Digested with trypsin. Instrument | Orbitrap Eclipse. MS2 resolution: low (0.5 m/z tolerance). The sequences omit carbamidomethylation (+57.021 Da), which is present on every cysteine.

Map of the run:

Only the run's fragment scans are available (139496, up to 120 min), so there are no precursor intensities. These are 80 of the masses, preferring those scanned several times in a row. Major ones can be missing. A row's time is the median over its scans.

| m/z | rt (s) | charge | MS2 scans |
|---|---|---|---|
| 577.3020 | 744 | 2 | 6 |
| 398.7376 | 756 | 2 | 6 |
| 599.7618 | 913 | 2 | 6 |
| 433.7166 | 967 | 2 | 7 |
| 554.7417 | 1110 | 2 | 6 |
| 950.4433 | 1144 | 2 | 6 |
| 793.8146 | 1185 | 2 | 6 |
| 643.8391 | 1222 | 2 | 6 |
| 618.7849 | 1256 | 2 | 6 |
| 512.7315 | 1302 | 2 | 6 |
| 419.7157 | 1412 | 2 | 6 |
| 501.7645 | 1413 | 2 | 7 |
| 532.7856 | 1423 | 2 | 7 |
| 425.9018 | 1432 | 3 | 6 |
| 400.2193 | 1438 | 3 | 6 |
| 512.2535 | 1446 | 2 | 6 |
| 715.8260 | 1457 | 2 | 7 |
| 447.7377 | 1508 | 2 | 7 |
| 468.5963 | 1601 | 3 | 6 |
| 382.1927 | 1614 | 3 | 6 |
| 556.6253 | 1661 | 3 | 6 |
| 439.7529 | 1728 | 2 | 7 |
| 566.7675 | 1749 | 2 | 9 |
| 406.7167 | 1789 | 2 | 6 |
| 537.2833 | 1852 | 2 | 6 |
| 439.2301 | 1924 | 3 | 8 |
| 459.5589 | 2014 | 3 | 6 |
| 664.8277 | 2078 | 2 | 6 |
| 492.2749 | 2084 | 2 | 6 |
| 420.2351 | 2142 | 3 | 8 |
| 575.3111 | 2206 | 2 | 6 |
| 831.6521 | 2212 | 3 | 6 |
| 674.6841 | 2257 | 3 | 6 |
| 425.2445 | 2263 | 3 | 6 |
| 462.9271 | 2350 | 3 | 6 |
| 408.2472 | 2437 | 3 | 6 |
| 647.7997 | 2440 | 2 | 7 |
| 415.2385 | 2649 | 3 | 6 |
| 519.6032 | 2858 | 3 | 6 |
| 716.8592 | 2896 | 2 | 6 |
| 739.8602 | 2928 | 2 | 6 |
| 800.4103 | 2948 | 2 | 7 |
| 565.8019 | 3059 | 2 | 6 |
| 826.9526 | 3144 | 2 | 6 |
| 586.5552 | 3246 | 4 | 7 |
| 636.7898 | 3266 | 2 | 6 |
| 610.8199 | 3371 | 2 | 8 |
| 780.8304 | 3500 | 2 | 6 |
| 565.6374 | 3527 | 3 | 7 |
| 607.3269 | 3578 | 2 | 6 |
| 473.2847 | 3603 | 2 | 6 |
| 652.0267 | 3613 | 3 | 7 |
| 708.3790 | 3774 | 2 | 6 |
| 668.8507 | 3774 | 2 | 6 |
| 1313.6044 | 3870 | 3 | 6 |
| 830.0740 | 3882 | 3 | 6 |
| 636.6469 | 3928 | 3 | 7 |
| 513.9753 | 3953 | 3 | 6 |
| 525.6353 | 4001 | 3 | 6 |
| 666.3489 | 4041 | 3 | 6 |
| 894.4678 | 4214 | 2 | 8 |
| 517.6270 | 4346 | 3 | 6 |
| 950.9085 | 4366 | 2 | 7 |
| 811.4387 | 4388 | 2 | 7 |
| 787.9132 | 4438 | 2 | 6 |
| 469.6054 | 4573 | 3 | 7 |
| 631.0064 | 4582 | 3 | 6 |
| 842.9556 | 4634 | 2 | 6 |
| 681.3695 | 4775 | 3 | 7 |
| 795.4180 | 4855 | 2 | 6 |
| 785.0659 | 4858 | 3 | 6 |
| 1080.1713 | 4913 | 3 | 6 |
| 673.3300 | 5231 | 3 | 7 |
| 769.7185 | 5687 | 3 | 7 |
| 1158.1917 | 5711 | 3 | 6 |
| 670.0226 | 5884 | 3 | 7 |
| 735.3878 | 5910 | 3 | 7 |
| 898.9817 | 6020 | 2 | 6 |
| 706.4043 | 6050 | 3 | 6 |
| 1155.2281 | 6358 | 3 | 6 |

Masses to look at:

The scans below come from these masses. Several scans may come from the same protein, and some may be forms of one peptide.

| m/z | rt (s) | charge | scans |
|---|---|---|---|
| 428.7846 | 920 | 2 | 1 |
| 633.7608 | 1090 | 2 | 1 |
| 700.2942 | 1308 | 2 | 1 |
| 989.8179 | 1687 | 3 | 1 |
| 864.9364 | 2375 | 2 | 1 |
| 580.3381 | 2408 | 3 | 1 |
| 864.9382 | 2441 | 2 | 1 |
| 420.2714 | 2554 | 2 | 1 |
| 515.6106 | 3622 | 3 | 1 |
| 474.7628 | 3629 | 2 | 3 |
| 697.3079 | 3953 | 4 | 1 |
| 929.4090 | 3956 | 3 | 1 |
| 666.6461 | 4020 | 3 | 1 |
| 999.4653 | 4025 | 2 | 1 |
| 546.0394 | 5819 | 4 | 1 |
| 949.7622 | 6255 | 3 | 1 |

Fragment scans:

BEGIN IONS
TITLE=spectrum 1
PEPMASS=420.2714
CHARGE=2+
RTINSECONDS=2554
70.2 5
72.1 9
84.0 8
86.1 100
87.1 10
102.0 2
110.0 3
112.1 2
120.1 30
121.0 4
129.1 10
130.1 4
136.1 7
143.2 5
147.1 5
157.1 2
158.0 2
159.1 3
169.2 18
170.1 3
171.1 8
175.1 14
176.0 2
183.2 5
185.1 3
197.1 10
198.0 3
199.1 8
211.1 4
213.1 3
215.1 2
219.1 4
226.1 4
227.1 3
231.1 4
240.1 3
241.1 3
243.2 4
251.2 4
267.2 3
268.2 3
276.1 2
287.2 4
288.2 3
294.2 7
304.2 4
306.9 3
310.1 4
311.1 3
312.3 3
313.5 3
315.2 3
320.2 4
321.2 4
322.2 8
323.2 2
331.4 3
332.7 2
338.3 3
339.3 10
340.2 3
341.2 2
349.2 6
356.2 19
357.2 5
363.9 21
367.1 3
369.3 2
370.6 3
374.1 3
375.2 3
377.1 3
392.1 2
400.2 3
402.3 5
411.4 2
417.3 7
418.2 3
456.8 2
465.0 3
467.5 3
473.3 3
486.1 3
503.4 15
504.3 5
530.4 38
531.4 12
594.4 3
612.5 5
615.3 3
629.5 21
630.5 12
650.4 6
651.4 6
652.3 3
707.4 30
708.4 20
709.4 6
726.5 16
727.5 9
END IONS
Call: IPVIIER
Estimated confidence: 45%
Close rivals: IPVLLER - 45%
I/L variants: identical fragment masses.
Marked peaks, taking the likeliest candidate: 72.1 imm(V), 157.1 y1-H2O, 175.1 y1, 183.2 a2, 211.1 b2, 287.2 y2-NH3, 304.2 y2, 363.9 y6++, 417.3 y3, 418.2 y3 M+1, 530.4 y4, 531.4 y4 M+1, 629.5 y5, 726.5 y6, 727.5 y6 M+1

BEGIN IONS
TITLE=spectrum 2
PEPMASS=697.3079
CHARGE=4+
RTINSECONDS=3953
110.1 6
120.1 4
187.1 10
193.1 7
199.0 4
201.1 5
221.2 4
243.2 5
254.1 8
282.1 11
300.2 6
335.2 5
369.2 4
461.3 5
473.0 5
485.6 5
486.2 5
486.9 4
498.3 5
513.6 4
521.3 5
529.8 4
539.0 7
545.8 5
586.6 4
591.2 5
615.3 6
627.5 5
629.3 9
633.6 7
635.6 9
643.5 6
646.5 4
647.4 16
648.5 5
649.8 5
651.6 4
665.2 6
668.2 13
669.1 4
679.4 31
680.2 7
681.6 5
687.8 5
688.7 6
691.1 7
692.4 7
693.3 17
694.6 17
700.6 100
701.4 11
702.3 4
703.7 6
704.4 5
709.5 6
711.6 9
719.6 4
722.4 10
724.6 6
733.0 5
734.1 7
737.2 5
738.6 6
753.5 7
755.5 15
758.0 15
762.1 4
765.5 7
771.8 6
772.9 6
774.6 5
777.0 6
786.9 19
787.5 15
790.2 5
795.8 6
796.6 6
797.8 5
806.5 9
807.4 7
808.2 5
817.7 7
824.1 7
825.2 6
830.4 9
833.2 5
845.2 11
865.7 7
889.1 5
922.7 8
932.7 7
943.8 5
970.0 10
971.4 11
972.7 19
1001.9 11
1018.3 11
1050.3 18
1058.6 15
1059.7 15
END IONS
Call: EGIESGDPGTDDGRFYFHLGDAM(ox)QR
Estimated confidence: 99%
Marked peaks: 110.1 imm(H), 120.1 imm(F), 187.1 b2, 282.1 b3-H2O, 300.2 b3, 521.3 y4, 668.2 y17+++, 693.3 y6, 700.6 y18+++, 758.0 y20+++, 786.9 y21+++, 806.5 y7, 922.7 y15++ or b17++, 1001.9 y17++, 1050.3 y18++, 1058.6 b11

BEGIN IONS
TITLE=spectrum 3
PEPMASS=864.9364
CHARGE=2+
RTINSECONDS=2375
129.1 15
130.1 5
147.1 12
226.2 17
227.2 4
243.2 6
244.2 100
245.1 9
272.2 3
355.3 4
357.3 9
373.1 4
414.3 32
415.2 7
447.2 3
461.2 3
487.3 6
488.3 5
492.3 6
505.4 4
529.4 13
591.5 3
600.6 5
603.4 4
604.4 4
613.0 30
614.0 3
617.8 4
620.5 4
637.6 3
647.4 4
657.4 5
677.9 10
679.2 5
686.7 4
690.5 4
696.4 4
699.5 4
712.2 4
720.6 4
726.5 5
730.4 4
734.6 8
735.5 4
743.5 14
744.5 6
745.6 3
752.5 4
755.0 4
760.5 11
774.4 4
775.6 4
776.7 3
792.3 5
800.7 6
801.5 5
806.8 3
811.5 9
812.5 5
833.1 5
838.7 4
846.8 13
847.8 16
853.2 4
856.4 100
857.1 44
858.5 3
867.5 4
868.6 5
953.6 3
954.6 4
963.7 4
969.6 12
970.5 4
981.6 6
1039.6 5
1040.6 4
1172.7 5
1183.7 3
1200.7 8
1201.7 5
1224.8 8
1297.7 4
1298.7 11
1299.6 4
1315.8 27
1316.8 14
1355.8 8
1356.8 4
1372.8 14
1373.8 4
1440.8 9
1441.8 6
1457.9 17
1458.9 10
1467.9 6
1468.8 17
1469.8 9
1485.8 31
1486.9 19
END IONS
Call: QNFDVRPQSGAN(deam)GLPK
Estimated confidence: 99%
Marked peaks: 147.1 y1, 226.2 b2-NH3, 243.2 b2, 244.2 y2, 357.3 y3, 414.3 y4, 415.2 y4 M+1, 487.3 b4-H2O, 505.4 b4, 529.4 y5, 604.4 b5, 613.0 y12++, 657.4 y7, 726.5 y8-H2O, 743.5 b6-NH3 or b14++, 760.5 b6, 856.4 parent-H2O++, 969.6 y10, 970.5 y10 M+1, 1172.7 a11, 1183.7 b11-NH3, 1200.7 b11, 1201.7 b11 M+1, 1224.8 y12, 1297.7 b12-H2O, 1298.7 b12-NH3, 1299.6 b12-NH3 M+1, 1315.8 b12, 1316.8 b12 M+1, 1372.8 b13, 1373.8 b13 M+1, 1467.9 b14-H2O, 1468.8 b14-NH3 or y14-H2O, 1485.8 b14, 1486.9 y14

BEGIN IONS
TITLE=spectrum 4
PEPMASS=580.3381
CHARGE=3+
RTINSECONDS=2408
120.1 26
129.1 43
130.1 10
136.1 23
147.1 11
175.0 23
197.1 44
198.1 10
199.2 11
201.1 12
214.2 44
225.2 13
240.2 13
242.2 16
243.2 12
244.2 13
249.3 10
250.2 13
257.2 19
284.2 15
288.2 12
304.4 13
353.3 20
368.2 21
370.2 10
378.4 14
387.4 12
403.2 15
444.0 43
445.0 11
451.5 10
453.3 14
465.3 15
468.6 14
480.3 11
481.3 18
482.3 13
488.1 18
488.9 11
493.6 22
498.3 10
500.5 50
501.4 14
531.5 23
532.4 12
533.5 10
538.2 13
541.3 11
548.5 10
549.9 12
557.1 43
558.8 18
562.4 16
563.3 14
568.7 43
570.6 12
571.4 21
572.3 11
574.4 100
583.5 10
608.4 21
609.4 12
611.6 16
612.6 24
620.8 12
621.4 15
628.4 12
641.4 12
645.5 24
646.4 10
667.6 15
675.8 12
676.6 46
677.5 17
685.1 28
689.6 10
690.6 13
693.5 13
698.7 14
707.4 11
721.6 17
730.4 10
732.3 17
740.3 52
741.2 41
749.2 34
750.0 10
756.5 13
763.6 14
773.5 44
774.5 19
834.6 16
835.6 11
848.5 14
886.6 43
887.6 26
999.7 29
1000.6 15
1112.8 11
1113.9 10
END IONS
Call: QIQQQILLQNKVER isolated at M+1
Estimated confidence: 90%
Marked peaks: 214.2 a2, 242.2 b2, 353.3 b3-NH3, 370.2 b3, 444.0 y7++, 481.3 b4-NH3, 498.3 b4, 500.5 y8++, 557.1 y9++, 574.4 parent-H2O+++, 608.4 b5-H2O, 628.4 y5-NH3, 645.5 y5, 646.4 y5 M+1, 685.1 y11++, 749.2 y12++, 756.5 y6-NH3, 773.5 y6, 774.5 y6 M+1, 834.6 b7-H2O, 886.6 y7, 887.6 y7 M+1, 999.7 y8, 1000.6 y8 M+1, 1112.8 y9

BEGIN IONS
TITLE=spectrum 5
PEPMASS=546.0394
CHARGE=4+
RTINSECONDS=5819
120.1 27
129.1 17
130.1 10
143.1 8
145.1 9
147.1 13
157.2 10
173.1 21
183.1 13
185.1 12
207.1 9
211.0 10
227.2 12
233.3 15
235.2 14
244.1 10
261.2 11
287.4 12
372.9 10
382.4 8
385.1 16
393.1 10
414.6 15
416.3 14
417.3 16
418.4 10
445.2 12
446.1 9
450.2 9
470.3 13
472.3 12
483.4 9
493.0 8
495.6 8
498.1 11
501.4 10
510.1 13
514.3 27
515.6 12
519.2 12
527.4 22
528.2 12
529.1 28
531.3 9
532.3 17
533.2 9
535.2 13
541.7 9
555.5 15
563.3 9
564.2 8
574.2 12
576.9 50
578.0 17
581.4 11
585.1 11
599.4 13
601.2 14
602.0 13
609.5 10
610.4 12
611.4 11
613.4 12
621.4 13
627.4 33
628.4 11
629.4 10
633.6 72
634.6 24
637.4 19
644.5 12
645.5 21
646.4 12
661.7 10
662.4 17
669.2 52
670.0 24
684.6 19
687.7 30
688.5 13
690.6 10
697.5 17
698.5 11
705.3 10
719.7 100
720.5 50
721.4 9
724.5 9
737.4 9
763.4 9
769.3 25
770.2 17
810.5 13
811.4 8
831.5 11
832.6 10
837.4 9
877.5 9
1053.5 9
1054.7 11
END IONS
Call: M(ox)SPLSIVTALVDKIDM(ox)CKK
Estimated confidence: 99%
Marked peaks: 147.1 y1, 235.2 b2, 445.2 b4, 515.6 b10++, 532.3 b5, 576.9 y9++, 627.4 b6-H2O, 628.4 b6-H2O M+1, 633.6 y10++, 645.5 b6, 646.4 b6 M+1, 669.2 y11++, 697.5 y5, 719.7 y12++, 769.3 y13++, 810.5 y6, 811.4 y6 M+1, 1053.5 y8

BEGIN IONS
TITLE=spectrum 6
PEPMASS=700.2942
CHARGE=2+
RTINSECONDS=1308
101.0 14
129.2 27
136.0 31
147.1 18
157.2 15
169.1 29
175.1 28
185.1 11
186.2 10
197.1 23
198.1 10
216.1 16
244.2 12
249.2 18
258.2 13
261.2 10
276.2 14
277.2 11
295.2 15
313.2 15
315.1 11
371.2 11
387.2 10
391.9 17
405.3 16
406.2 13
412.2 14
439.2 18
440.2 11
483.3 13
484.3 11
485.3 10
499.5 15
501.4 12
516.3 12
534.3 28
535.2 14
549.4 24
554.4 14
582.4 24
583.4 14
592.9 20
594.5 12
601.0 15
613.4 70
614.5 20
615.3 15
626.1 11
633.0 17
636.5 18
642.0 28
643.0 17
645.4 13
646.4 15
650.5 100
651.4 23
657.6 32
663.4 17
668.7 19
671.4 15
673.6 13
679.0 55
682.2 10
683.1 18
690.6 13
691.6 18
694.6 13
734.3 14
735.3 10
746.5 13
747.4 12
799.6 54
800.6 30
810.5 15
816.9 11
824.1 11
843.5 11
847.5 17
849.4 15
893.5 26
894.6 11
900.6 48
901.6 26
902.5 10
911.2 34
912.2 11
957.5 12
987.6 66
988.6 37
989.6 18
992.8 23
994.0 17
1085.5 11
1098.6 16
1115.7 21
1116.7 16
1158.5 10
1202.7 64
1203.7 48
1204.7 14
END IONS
Call: GGAEQFM(ox)EETER
Estimated confidence: 90%
Marked peaks: 157.2 y1-H2O, 175.1 y1, 315.1 b4, 387.2 y3-H2O, 405.3 y3, 534.3 y4, 663.4 y5, 691.6 parent-H2O++, 810.5 y6, 849.4 b8-NH3, 957.5 y7, 1085.5 y8

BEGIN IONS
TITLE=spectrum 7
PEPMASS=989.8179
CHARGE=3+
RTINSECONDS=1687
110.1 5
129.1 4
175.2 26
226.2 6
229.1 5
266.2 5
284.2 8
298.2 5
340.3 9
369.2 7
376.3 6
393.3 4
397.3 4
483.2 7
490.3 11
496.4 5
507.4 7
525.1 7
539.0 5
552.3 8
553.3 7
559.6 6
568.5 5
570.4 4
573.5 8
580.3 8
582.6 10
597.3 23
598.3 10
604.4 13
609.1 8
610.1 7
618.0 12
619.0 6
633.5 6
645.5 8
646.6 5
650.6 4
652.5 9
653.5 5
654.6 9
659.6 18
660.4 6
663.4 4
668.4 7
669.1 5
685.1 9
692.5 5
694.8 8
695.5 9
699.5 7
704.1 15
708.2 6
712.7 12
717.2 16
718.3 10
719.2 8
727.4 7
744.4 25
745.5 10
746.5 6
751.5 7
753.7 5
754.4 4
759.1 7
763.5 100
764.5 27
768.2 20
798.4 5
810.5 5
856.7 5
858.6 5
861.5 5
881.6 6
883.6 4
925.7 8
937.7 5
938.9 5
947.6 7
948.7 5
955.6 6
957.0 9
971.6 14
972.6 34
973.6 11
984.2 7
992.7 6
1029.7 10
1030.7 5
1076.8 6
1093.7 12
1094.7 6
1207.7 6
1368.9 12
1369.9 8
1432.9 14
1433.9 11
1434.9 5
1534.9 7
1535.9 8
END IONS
Call: VPGNFHVSTHSATAQPQNPDM(ox)THVIHK isolated at M+1
Estimated confidence: 98%
Marked peaks: 110.1 imm(H), 129.1 y1-H2O, 226.2 a3, 266.2 y2-H2O, 284.2 y2, 340.3 a4, 376.3 b7++, 397.3 y3, 496.4 y4, 582.6 b11++, 604.4 y10++, 618.0 b12++, 633.5 y5, 652.5 b6, 653.5 b6 M+1, 704.1 b14++, 751.5 b7, 768.2 b15++, 881.6 y7, 1093.7 y9, 1094.7 y9 M+1, 1207.7 y10, 1432.9 y12, 1433.9 y12 M+1, 1534.9 b15, 1535.9 b15 M+1

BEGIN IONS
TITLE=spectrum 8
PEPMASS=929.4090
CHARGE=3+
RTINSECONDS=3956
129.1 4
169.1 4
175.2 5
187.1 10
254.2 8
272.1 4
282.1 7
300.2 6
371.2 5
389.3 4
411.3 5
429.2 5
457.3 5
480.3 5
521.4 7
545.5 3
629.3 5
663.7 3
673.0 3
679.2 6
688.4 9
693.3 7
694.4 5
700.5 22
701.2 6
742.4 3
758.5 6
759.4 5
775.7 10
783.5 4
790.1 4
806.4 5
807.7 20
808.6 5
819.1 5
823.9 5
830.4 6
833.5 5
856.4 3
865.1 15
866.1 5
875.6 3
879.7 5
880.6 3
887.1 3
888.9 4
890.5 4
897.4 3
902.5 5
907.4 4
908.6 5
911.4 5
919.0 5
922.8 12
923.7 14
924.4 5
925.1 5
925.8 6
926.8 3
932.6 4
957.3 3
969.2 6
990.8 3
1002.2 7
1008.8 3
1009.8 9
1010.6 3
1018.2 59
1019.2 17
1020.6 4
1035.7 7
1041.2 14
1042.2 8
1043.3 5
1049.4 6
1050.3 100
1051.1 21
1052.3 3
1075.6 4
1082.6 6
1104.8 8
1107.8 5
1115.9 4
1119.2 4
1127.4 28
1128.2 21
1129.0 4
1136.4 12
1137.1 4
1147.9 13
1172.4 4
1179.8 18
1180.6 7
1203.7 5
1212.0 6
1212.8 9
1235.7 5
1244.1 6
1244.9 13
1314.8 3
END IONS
The same neutral mass as scan 2, at another charge and at about the same time. Recurring here: that scan's b2, b3, y4, y6, y7, y18++ and y18+++.
Call: EGIESGDPGTDDGRFYFHLGDAM(ox)QR
Estimated confidence: 99%
Marked peaks: 169.1 b2-H2O, 175.2 y1, 187.1 b2, 282.1 b3-H2O, 300.2 b3, 429.2 b4, 521.4 y4, 688.4 b7, 693.3 y6, 700.5 y18+++, 806.4 y7, 807.7 y13++, 865.1 y14++, 922.8 y15++ or b17++, 923.7 parent-H2O+++, 1041.2 y18-H2O++, 1050.3 y18++, 1127.4 y20-H2O++ or y20-NH3++, 1136.4 y20++, 1179.8 y21++, 1244.1 y22++

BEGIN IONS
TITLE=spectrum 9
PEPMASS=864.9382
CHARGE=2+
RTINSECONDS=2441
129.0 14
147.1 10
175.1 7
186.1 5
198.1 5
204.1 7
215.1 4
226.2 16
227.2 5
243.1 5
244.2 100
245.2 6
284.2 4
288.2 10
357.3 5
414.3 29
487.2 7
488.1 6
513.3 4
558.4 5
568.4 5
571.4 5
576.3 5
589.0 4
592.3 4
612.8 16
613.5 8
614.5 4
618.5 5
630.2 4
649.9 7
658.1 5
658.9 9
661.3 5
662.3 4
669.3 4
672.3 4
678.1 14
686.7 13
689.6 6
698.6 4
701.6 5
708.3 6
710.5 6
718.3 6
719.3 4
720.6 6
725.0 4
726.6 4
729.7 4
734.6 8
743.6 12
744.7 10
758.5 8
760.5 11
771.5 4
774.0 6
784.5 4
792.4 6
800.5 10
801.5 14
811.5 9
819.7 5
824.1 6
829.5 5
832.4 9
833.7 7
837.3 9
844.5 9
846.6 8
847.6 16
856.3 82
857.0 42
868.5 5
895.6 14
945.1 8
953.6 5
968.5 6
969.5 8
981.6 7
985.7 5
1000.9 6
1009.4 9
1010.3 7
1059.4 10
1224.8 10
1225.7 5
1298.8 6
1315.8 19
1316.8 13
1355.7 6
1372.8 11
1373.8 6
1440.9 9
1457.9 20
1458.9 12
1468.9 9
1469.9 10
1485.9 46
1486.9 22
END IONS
Same precursor as scan 3. Shared peaks include that scan's b13, b14, y1, y2, y3, y4, y10 and y12.
Call: QNFDVRPQSGAN(deam)GLPK
Estimated confidence: 95%
Marked peaks: 147.1 y1, 226.2 b2-NH3, 243.1 b2, 244.2 y2, 357.3 y3, 414.3 y4, 487.2 b4-H2O, 576.3 a5, 726.6 y8-H2O, 743.6 b6-NH3 or b14++, 760.5 b6, 829.5 a7, 856.3 parent-H2O++, 968.5 b8-NH3, 969.5 y10, 985.7 b8, 1224.8 y12, 1225.7 y12 M+1, 1298.8 b12-NH3, 1315.8 b12, 1316.8 b12 M+1, 1355.7 b13-NH3, 1372.8 b13, 1373.8 b13 M+1, 1457.9 a14, 1468.9 b14-NH3 or y14-H2O, 1469.9 y14-NH3, 1485.9 b14

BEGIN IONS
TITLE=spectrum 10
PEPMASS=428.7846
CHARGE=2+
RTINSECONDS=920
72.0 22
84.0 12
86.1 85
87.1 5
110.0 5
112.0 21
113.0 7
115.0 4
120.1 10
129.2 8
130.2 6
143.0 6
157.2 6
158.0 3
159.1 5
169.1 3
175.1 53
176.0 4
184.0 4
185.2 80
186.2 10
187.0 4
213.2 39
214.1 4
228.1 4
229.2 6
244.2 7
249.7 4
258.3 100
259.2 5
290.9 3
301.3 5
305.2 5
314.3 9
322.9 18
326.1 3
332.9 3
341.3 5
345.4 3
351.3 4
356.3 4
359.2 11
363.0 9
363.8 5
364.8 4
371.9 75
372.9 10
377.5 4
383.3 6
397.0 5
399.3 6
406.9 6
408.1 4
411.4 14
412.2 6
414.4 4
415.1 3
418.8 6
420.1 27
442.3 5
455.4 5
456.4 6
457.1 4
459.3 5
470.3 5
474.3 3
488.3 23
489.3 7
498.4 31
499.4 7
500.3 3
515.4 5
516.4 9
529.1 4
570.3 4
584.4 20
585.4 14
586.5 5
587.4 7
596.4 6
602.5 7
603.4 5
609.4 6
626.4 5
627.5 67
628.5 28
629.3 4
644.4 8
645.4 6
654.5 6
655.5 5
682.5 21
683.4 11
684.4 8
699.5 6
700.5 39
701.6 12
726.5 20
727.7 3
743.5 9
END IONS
Call: no reliable match

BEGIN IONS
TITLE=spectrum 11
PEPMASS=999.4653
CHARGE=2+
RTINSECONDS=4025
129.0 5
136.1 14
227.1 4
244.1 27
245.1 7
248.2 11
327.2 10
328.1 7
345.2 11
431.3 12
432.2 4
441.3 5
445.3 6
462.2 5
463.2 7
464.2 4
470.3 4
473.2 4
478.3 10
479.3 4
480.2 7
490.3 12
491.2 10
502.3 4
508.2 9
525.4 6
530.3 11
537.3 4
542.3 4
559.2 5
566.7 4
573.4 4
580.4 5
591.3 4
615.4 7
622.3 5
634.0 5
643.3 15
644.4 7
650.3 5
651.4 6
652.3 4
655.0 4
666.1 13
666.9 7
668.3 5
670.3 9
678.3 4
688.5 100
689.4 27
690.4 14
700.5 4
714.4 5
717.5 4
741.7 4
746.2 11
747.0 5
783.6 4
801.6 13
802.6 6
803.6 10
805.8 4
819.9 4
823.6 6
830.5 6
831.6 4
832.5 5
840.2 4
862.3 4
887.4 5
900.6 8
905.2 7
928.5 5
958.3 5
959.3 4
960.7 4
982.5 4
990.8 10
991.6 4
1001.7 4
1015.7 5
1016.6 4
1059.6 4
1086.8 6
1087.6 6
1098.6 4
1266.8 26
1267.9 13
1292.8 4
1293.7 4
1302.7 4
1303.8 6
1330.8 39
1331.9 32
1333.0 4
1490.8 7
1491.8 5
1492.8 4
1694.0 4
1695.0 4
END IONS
Call: QDTYCPM(ox)ADVIPLTETK
Estimated confidence: 99%
Marked peaks: 136.1 imm(Y), 227.1 b2-NH3, 244.1 b2, 248.2 y2, 327.2 b3-H2O, 345.2 b3, 478.3 y4, 479.3 y4 M+1, 480.2 a4, 490.3 b4-H2O, 508.2 b4, 573.4 y5-H2O, 591.3 y5, 650.3 b5-H2O, 651.4 b5-NH3, 666.1 y12++, 668.3 b5, 688.5 y6, 689.4 y6 M+1, 746.2 y13++, 783.6 y7-H2O, 801.6 y7, 802.6 y7 M+1, 900.6 y8, 990.8 parent-H2O++, 1015.7 y9, 1086.8 y10, 1098.6 b9, 1330.8 y12, 1331.9 y12 M+1, 1490.8 y13, 1491.8 y13 M+1

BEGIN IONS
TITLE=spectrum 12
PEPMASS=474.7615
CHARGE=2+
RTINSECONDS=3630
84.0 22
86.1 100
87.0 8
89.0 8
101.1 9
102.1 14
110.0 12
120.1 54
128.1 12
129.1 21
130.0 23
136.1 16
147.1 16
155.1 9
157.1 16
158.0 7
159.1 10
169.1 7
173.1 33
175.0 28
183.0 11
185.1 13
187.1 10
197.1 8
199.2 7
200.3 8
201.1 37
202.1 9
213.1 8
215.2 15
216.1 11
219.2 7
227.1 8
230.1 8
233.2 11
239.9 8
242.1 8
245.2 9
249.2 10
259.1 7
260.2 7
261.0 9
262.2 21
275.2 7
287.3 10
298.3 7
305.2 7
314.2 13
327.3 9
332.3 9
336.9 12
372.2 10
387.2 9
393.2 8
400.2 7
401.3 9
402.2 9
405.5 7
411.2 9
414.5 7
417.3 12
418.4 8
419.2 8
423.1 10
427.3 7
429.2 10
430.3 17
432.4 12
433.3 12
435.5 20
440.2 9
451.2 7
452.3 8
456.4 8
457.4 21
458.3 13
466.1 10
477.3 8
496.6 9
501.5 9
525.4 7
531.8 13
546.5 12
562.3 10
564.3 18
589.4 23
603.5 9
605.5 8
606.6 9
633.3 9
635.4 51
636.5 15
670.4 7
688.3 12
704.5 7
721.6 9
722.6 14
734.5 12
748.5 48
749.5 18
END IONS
Call: AEIAELFR
Estimated confidence: 80%
Marked peaks: 86.1 imm(L/I), 120.1 imm(F), 157.1 y1-H2O, 173.1 a2, 175.0 y1, 183.0 b2-H2O, 201.1 b2, 305.2 y2-NH3, 314.2 b3, 417.3 y3-H2O, 435.5 y3, 564.3 y4, 635.4 y5, 636.5 y5 M+1, 748.5 y6, 749.5 y6 M+1

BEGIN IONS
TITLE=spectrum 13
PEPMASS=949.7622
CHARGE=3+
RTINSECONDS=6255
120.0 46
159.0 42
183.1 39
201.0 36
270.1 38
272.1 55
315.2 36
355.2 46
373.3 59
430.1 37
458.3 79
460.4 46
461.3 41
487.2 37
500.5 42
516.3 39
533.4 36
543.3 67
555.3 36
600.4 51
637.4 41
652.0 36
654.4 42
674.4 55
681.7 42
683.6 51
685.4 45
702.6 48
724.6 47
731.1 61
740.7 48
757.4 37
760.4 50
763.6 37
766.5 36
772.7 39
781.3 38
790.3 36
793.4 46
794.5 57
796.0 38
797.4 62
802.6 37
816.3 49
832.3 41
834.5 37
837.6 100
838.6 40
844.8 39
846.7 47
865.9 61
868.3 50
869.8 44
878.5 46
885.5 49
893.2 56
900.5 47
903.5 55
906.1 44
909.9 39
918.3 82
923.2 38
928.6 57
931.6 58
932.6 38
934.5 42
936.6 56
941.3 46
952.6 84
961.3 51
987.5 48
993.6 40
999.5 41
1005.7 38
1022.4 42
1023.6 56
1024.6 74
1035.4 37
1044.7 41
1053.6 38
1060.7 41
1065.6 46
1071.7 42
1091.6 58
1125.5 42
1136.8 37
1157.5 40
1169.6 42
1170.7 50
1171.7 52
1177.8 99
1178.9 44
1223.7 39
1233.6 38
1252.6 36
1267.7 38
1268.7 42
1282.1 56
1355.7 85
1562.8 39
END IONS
Call: GCPDGLCPLDM(ox)FLNAM(ox)SVYTLSPEK
Estimated confidence: 99%
Marked peaks: 120.0 imm(F), 315.2 b3, 373.3 y3, 430.1 b4, 460.4 y4, 487.2 b5, 600.4 b6, 674.4 y6, 760.4 b7, 837.6 y7, 838.6 y7 M+1, 936.6 y8, 1023.6 y9, 1044.7 y18++, 1170.7 y10, 1355.7 y12

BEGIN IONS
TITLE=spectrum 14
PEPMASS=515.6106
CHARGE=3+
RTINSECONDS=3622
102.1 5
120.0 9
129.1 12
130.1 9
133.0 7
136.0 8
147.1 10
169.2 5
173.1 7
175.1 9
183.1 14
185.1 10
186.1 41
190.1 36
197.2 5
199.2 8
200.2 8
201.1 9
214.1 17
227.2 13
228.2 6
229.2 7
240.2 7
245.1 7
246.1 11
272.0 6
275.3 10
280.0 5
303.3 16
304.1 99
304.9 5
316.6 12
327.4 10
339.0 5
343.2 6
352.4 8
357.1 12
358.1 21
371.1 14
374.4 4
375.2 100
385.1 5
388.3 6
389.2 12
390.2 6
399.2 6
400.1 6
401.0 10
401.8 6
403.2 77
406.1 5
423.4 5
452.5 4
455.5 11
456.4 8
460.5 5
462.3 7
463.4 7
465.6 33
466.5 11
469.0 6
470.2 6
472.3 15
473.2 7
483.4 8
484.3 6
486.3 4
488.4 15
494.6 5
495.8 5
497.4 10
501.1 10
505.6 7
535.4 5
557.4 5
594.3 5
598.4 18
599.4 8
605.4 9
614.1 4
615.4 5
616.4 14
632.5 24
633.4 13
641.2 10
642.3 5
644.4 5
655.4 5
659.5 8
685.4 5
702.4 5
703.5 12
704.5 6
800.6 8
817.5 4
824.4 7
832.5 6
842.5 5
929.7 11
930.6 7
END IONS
Call: QVCLDPEAPFLKK
Estimated confidence: 98%
Marked peaks: 120.0 imm(F), 129.1 y1-H2O, 147.1 y1, 275.3 y2, 352.4 y6++, 357.1 b6++, 465.6 y8++, 535.4 y4, 598.4 b5-H2O, 599.4 b5-H2O M+1, 616.4 b5, 632.5 y5, 633.4 y5 M+1, 659.5 y11++, 703.5 y6, 704.5 y6 M+1, 832.5 y7, 842.5 b7, 929.7 y8, 930.6 y8 M+1

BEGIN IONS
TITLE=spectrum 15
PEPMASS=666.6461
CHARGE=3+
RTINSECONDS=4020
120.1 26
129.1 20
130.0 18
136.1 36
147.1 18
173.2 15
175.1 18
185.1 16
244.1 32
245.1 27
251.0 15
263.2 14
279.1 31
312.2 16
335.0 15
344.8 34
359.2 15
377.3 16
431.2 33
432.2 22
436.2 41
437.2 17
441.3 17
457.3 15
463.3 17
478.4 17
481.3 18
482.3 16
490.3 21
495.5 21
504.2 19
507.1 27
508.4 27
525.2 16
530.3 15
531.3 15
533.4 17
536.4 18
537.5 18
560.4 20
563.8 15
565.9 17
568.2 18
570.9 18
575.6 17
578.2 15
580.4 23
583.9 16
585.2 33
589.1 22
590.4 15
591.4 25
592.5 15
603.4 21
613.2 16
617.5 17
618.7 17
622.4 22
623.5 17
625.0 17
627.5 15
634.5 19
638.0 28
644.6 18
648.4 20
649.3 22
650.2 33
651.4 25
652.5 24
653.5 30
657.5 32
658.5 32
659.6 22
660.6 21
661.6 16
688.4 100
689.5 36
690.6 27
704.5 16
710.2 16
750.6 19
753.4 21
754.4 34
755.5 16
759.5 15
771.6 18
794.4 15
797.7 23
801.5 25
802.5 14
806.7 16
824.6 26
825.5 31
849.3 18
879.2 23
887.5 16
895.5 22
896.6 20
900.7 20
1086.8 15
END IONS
The same neutral mass as scan 11, in a different charge state and at about the same time. Recurring here: that scan's b2, y4, y5, y6, y7 and y8.
Call: QDTYCPM(ox)ADVIPLTETK
Estimated confidence: 98%
Marked peaks: 136.1 imm(Y), 147.1 y1, 244.1 b2, 344.8 y6++, 377.3 y3, 478.4 y4, 508.4 y9++ or b4, 591.4 y5, 617.5 y11++, 650.2 b5-H2O, 688.4 y6, 689.5 y6 M+1, 704.5 b12++, 801.5 y7, 802.5 y7 M+1, 900.7 y8

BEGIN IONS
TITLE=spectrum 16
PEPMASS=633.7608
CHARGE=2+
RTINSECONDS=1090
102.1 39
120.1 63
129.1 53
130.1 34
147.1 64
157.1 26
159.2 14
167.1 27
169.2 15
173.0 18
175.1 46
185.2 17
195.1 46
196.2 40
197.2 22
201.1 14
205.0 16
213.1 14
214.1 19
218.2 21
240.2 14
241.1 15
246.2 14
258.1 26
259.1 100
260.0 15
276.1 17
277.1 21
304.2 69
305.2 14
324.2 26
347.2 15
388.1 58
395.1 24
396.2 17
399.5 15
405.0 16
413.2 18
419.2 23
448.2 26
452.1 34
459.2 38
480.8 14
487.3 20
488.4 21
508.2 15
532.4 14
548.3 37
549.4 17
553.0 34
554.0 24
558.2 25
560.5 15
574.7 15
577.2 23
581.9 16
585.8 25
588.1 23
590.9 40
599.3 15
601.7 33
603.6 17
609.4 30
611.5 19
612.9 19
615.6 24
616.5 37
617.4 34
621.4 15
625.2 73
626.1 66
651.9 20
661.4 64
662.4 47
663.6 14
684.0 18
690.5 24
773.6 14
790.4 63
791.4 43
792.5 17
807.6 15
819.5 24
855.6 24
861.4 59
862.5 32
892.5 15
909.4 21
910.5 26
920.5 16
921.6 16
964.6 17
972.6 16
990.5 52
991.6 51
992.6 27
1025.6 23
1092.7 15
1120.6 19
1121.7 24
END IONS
Call: EM(ox)EAELEDER
Estimated confidence: 99%
Marked peaks: 102.1 a1, 157.1 y1-H2O, 175.1 y1, 259.1 b2-H2O, 277.1 b2, 304.2 y2, 388.1 b3-H2O, 419.2 y3, 459.2 b4-H2O, 548.3 y4, 549.4 y4 M+1, 625.2 parent-H2O++, 661.4 y5, 790.4 y6, 861.4 y7, 862.5 y7 M+1, 990.5 y8

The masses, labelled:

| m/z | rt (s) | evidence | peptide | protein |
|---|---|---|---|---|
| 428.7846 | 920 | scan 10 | unknown | - |
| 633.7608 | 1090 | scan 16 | EM(ox)EAELEDER | - |
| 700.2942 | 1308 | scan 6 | GGAEQFM(ox)EETER | - |
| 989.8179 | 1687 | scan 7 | VPGNFHVSTHSATAQPQNPDM(ox)THVIHK isolated at M+1 | - |
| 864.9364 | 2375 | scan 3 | QNFDVRPQSGAN(deam)GLPK | - |
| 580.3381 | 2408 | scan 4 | QIQQQILLQNKVER isolated at M+1 | Mitochondrial import inner membrane translocase subunit TIM22 (A0A125YKI7) |
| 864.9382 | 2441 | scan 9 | QNFDVRPQSGAN(deam)GLPK | - |
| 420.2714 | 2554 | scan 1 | IPVIIER (I or L uncertain) | - |
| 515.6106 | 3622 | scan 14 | QVCLDPEAPFLKK | - |
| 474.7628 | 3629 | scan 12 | AEIAELFR (uncertain) | - |
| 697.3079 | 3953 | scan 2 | EGIESGDPGTDDGRFYFHLGDAM(ox)QR | - |
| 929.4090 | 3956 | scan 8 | EGIESGDPGTDDGRFYFHLGDAM(ox)QR | - |
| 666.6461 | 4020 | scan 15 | QDTYCPM(ox)ADVIPLTETK | - |
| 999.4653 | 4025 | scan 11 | QDTYCPM(ox)ADVIPLTETK | - |
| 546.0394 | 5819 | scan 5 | M(ox)SPLSIVTALVDKIDM(ox)CKK | - |
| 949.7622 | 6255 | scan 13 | GCPDGLCPLDM(ox)FLNAM(ox)SVYTLSPEK | - |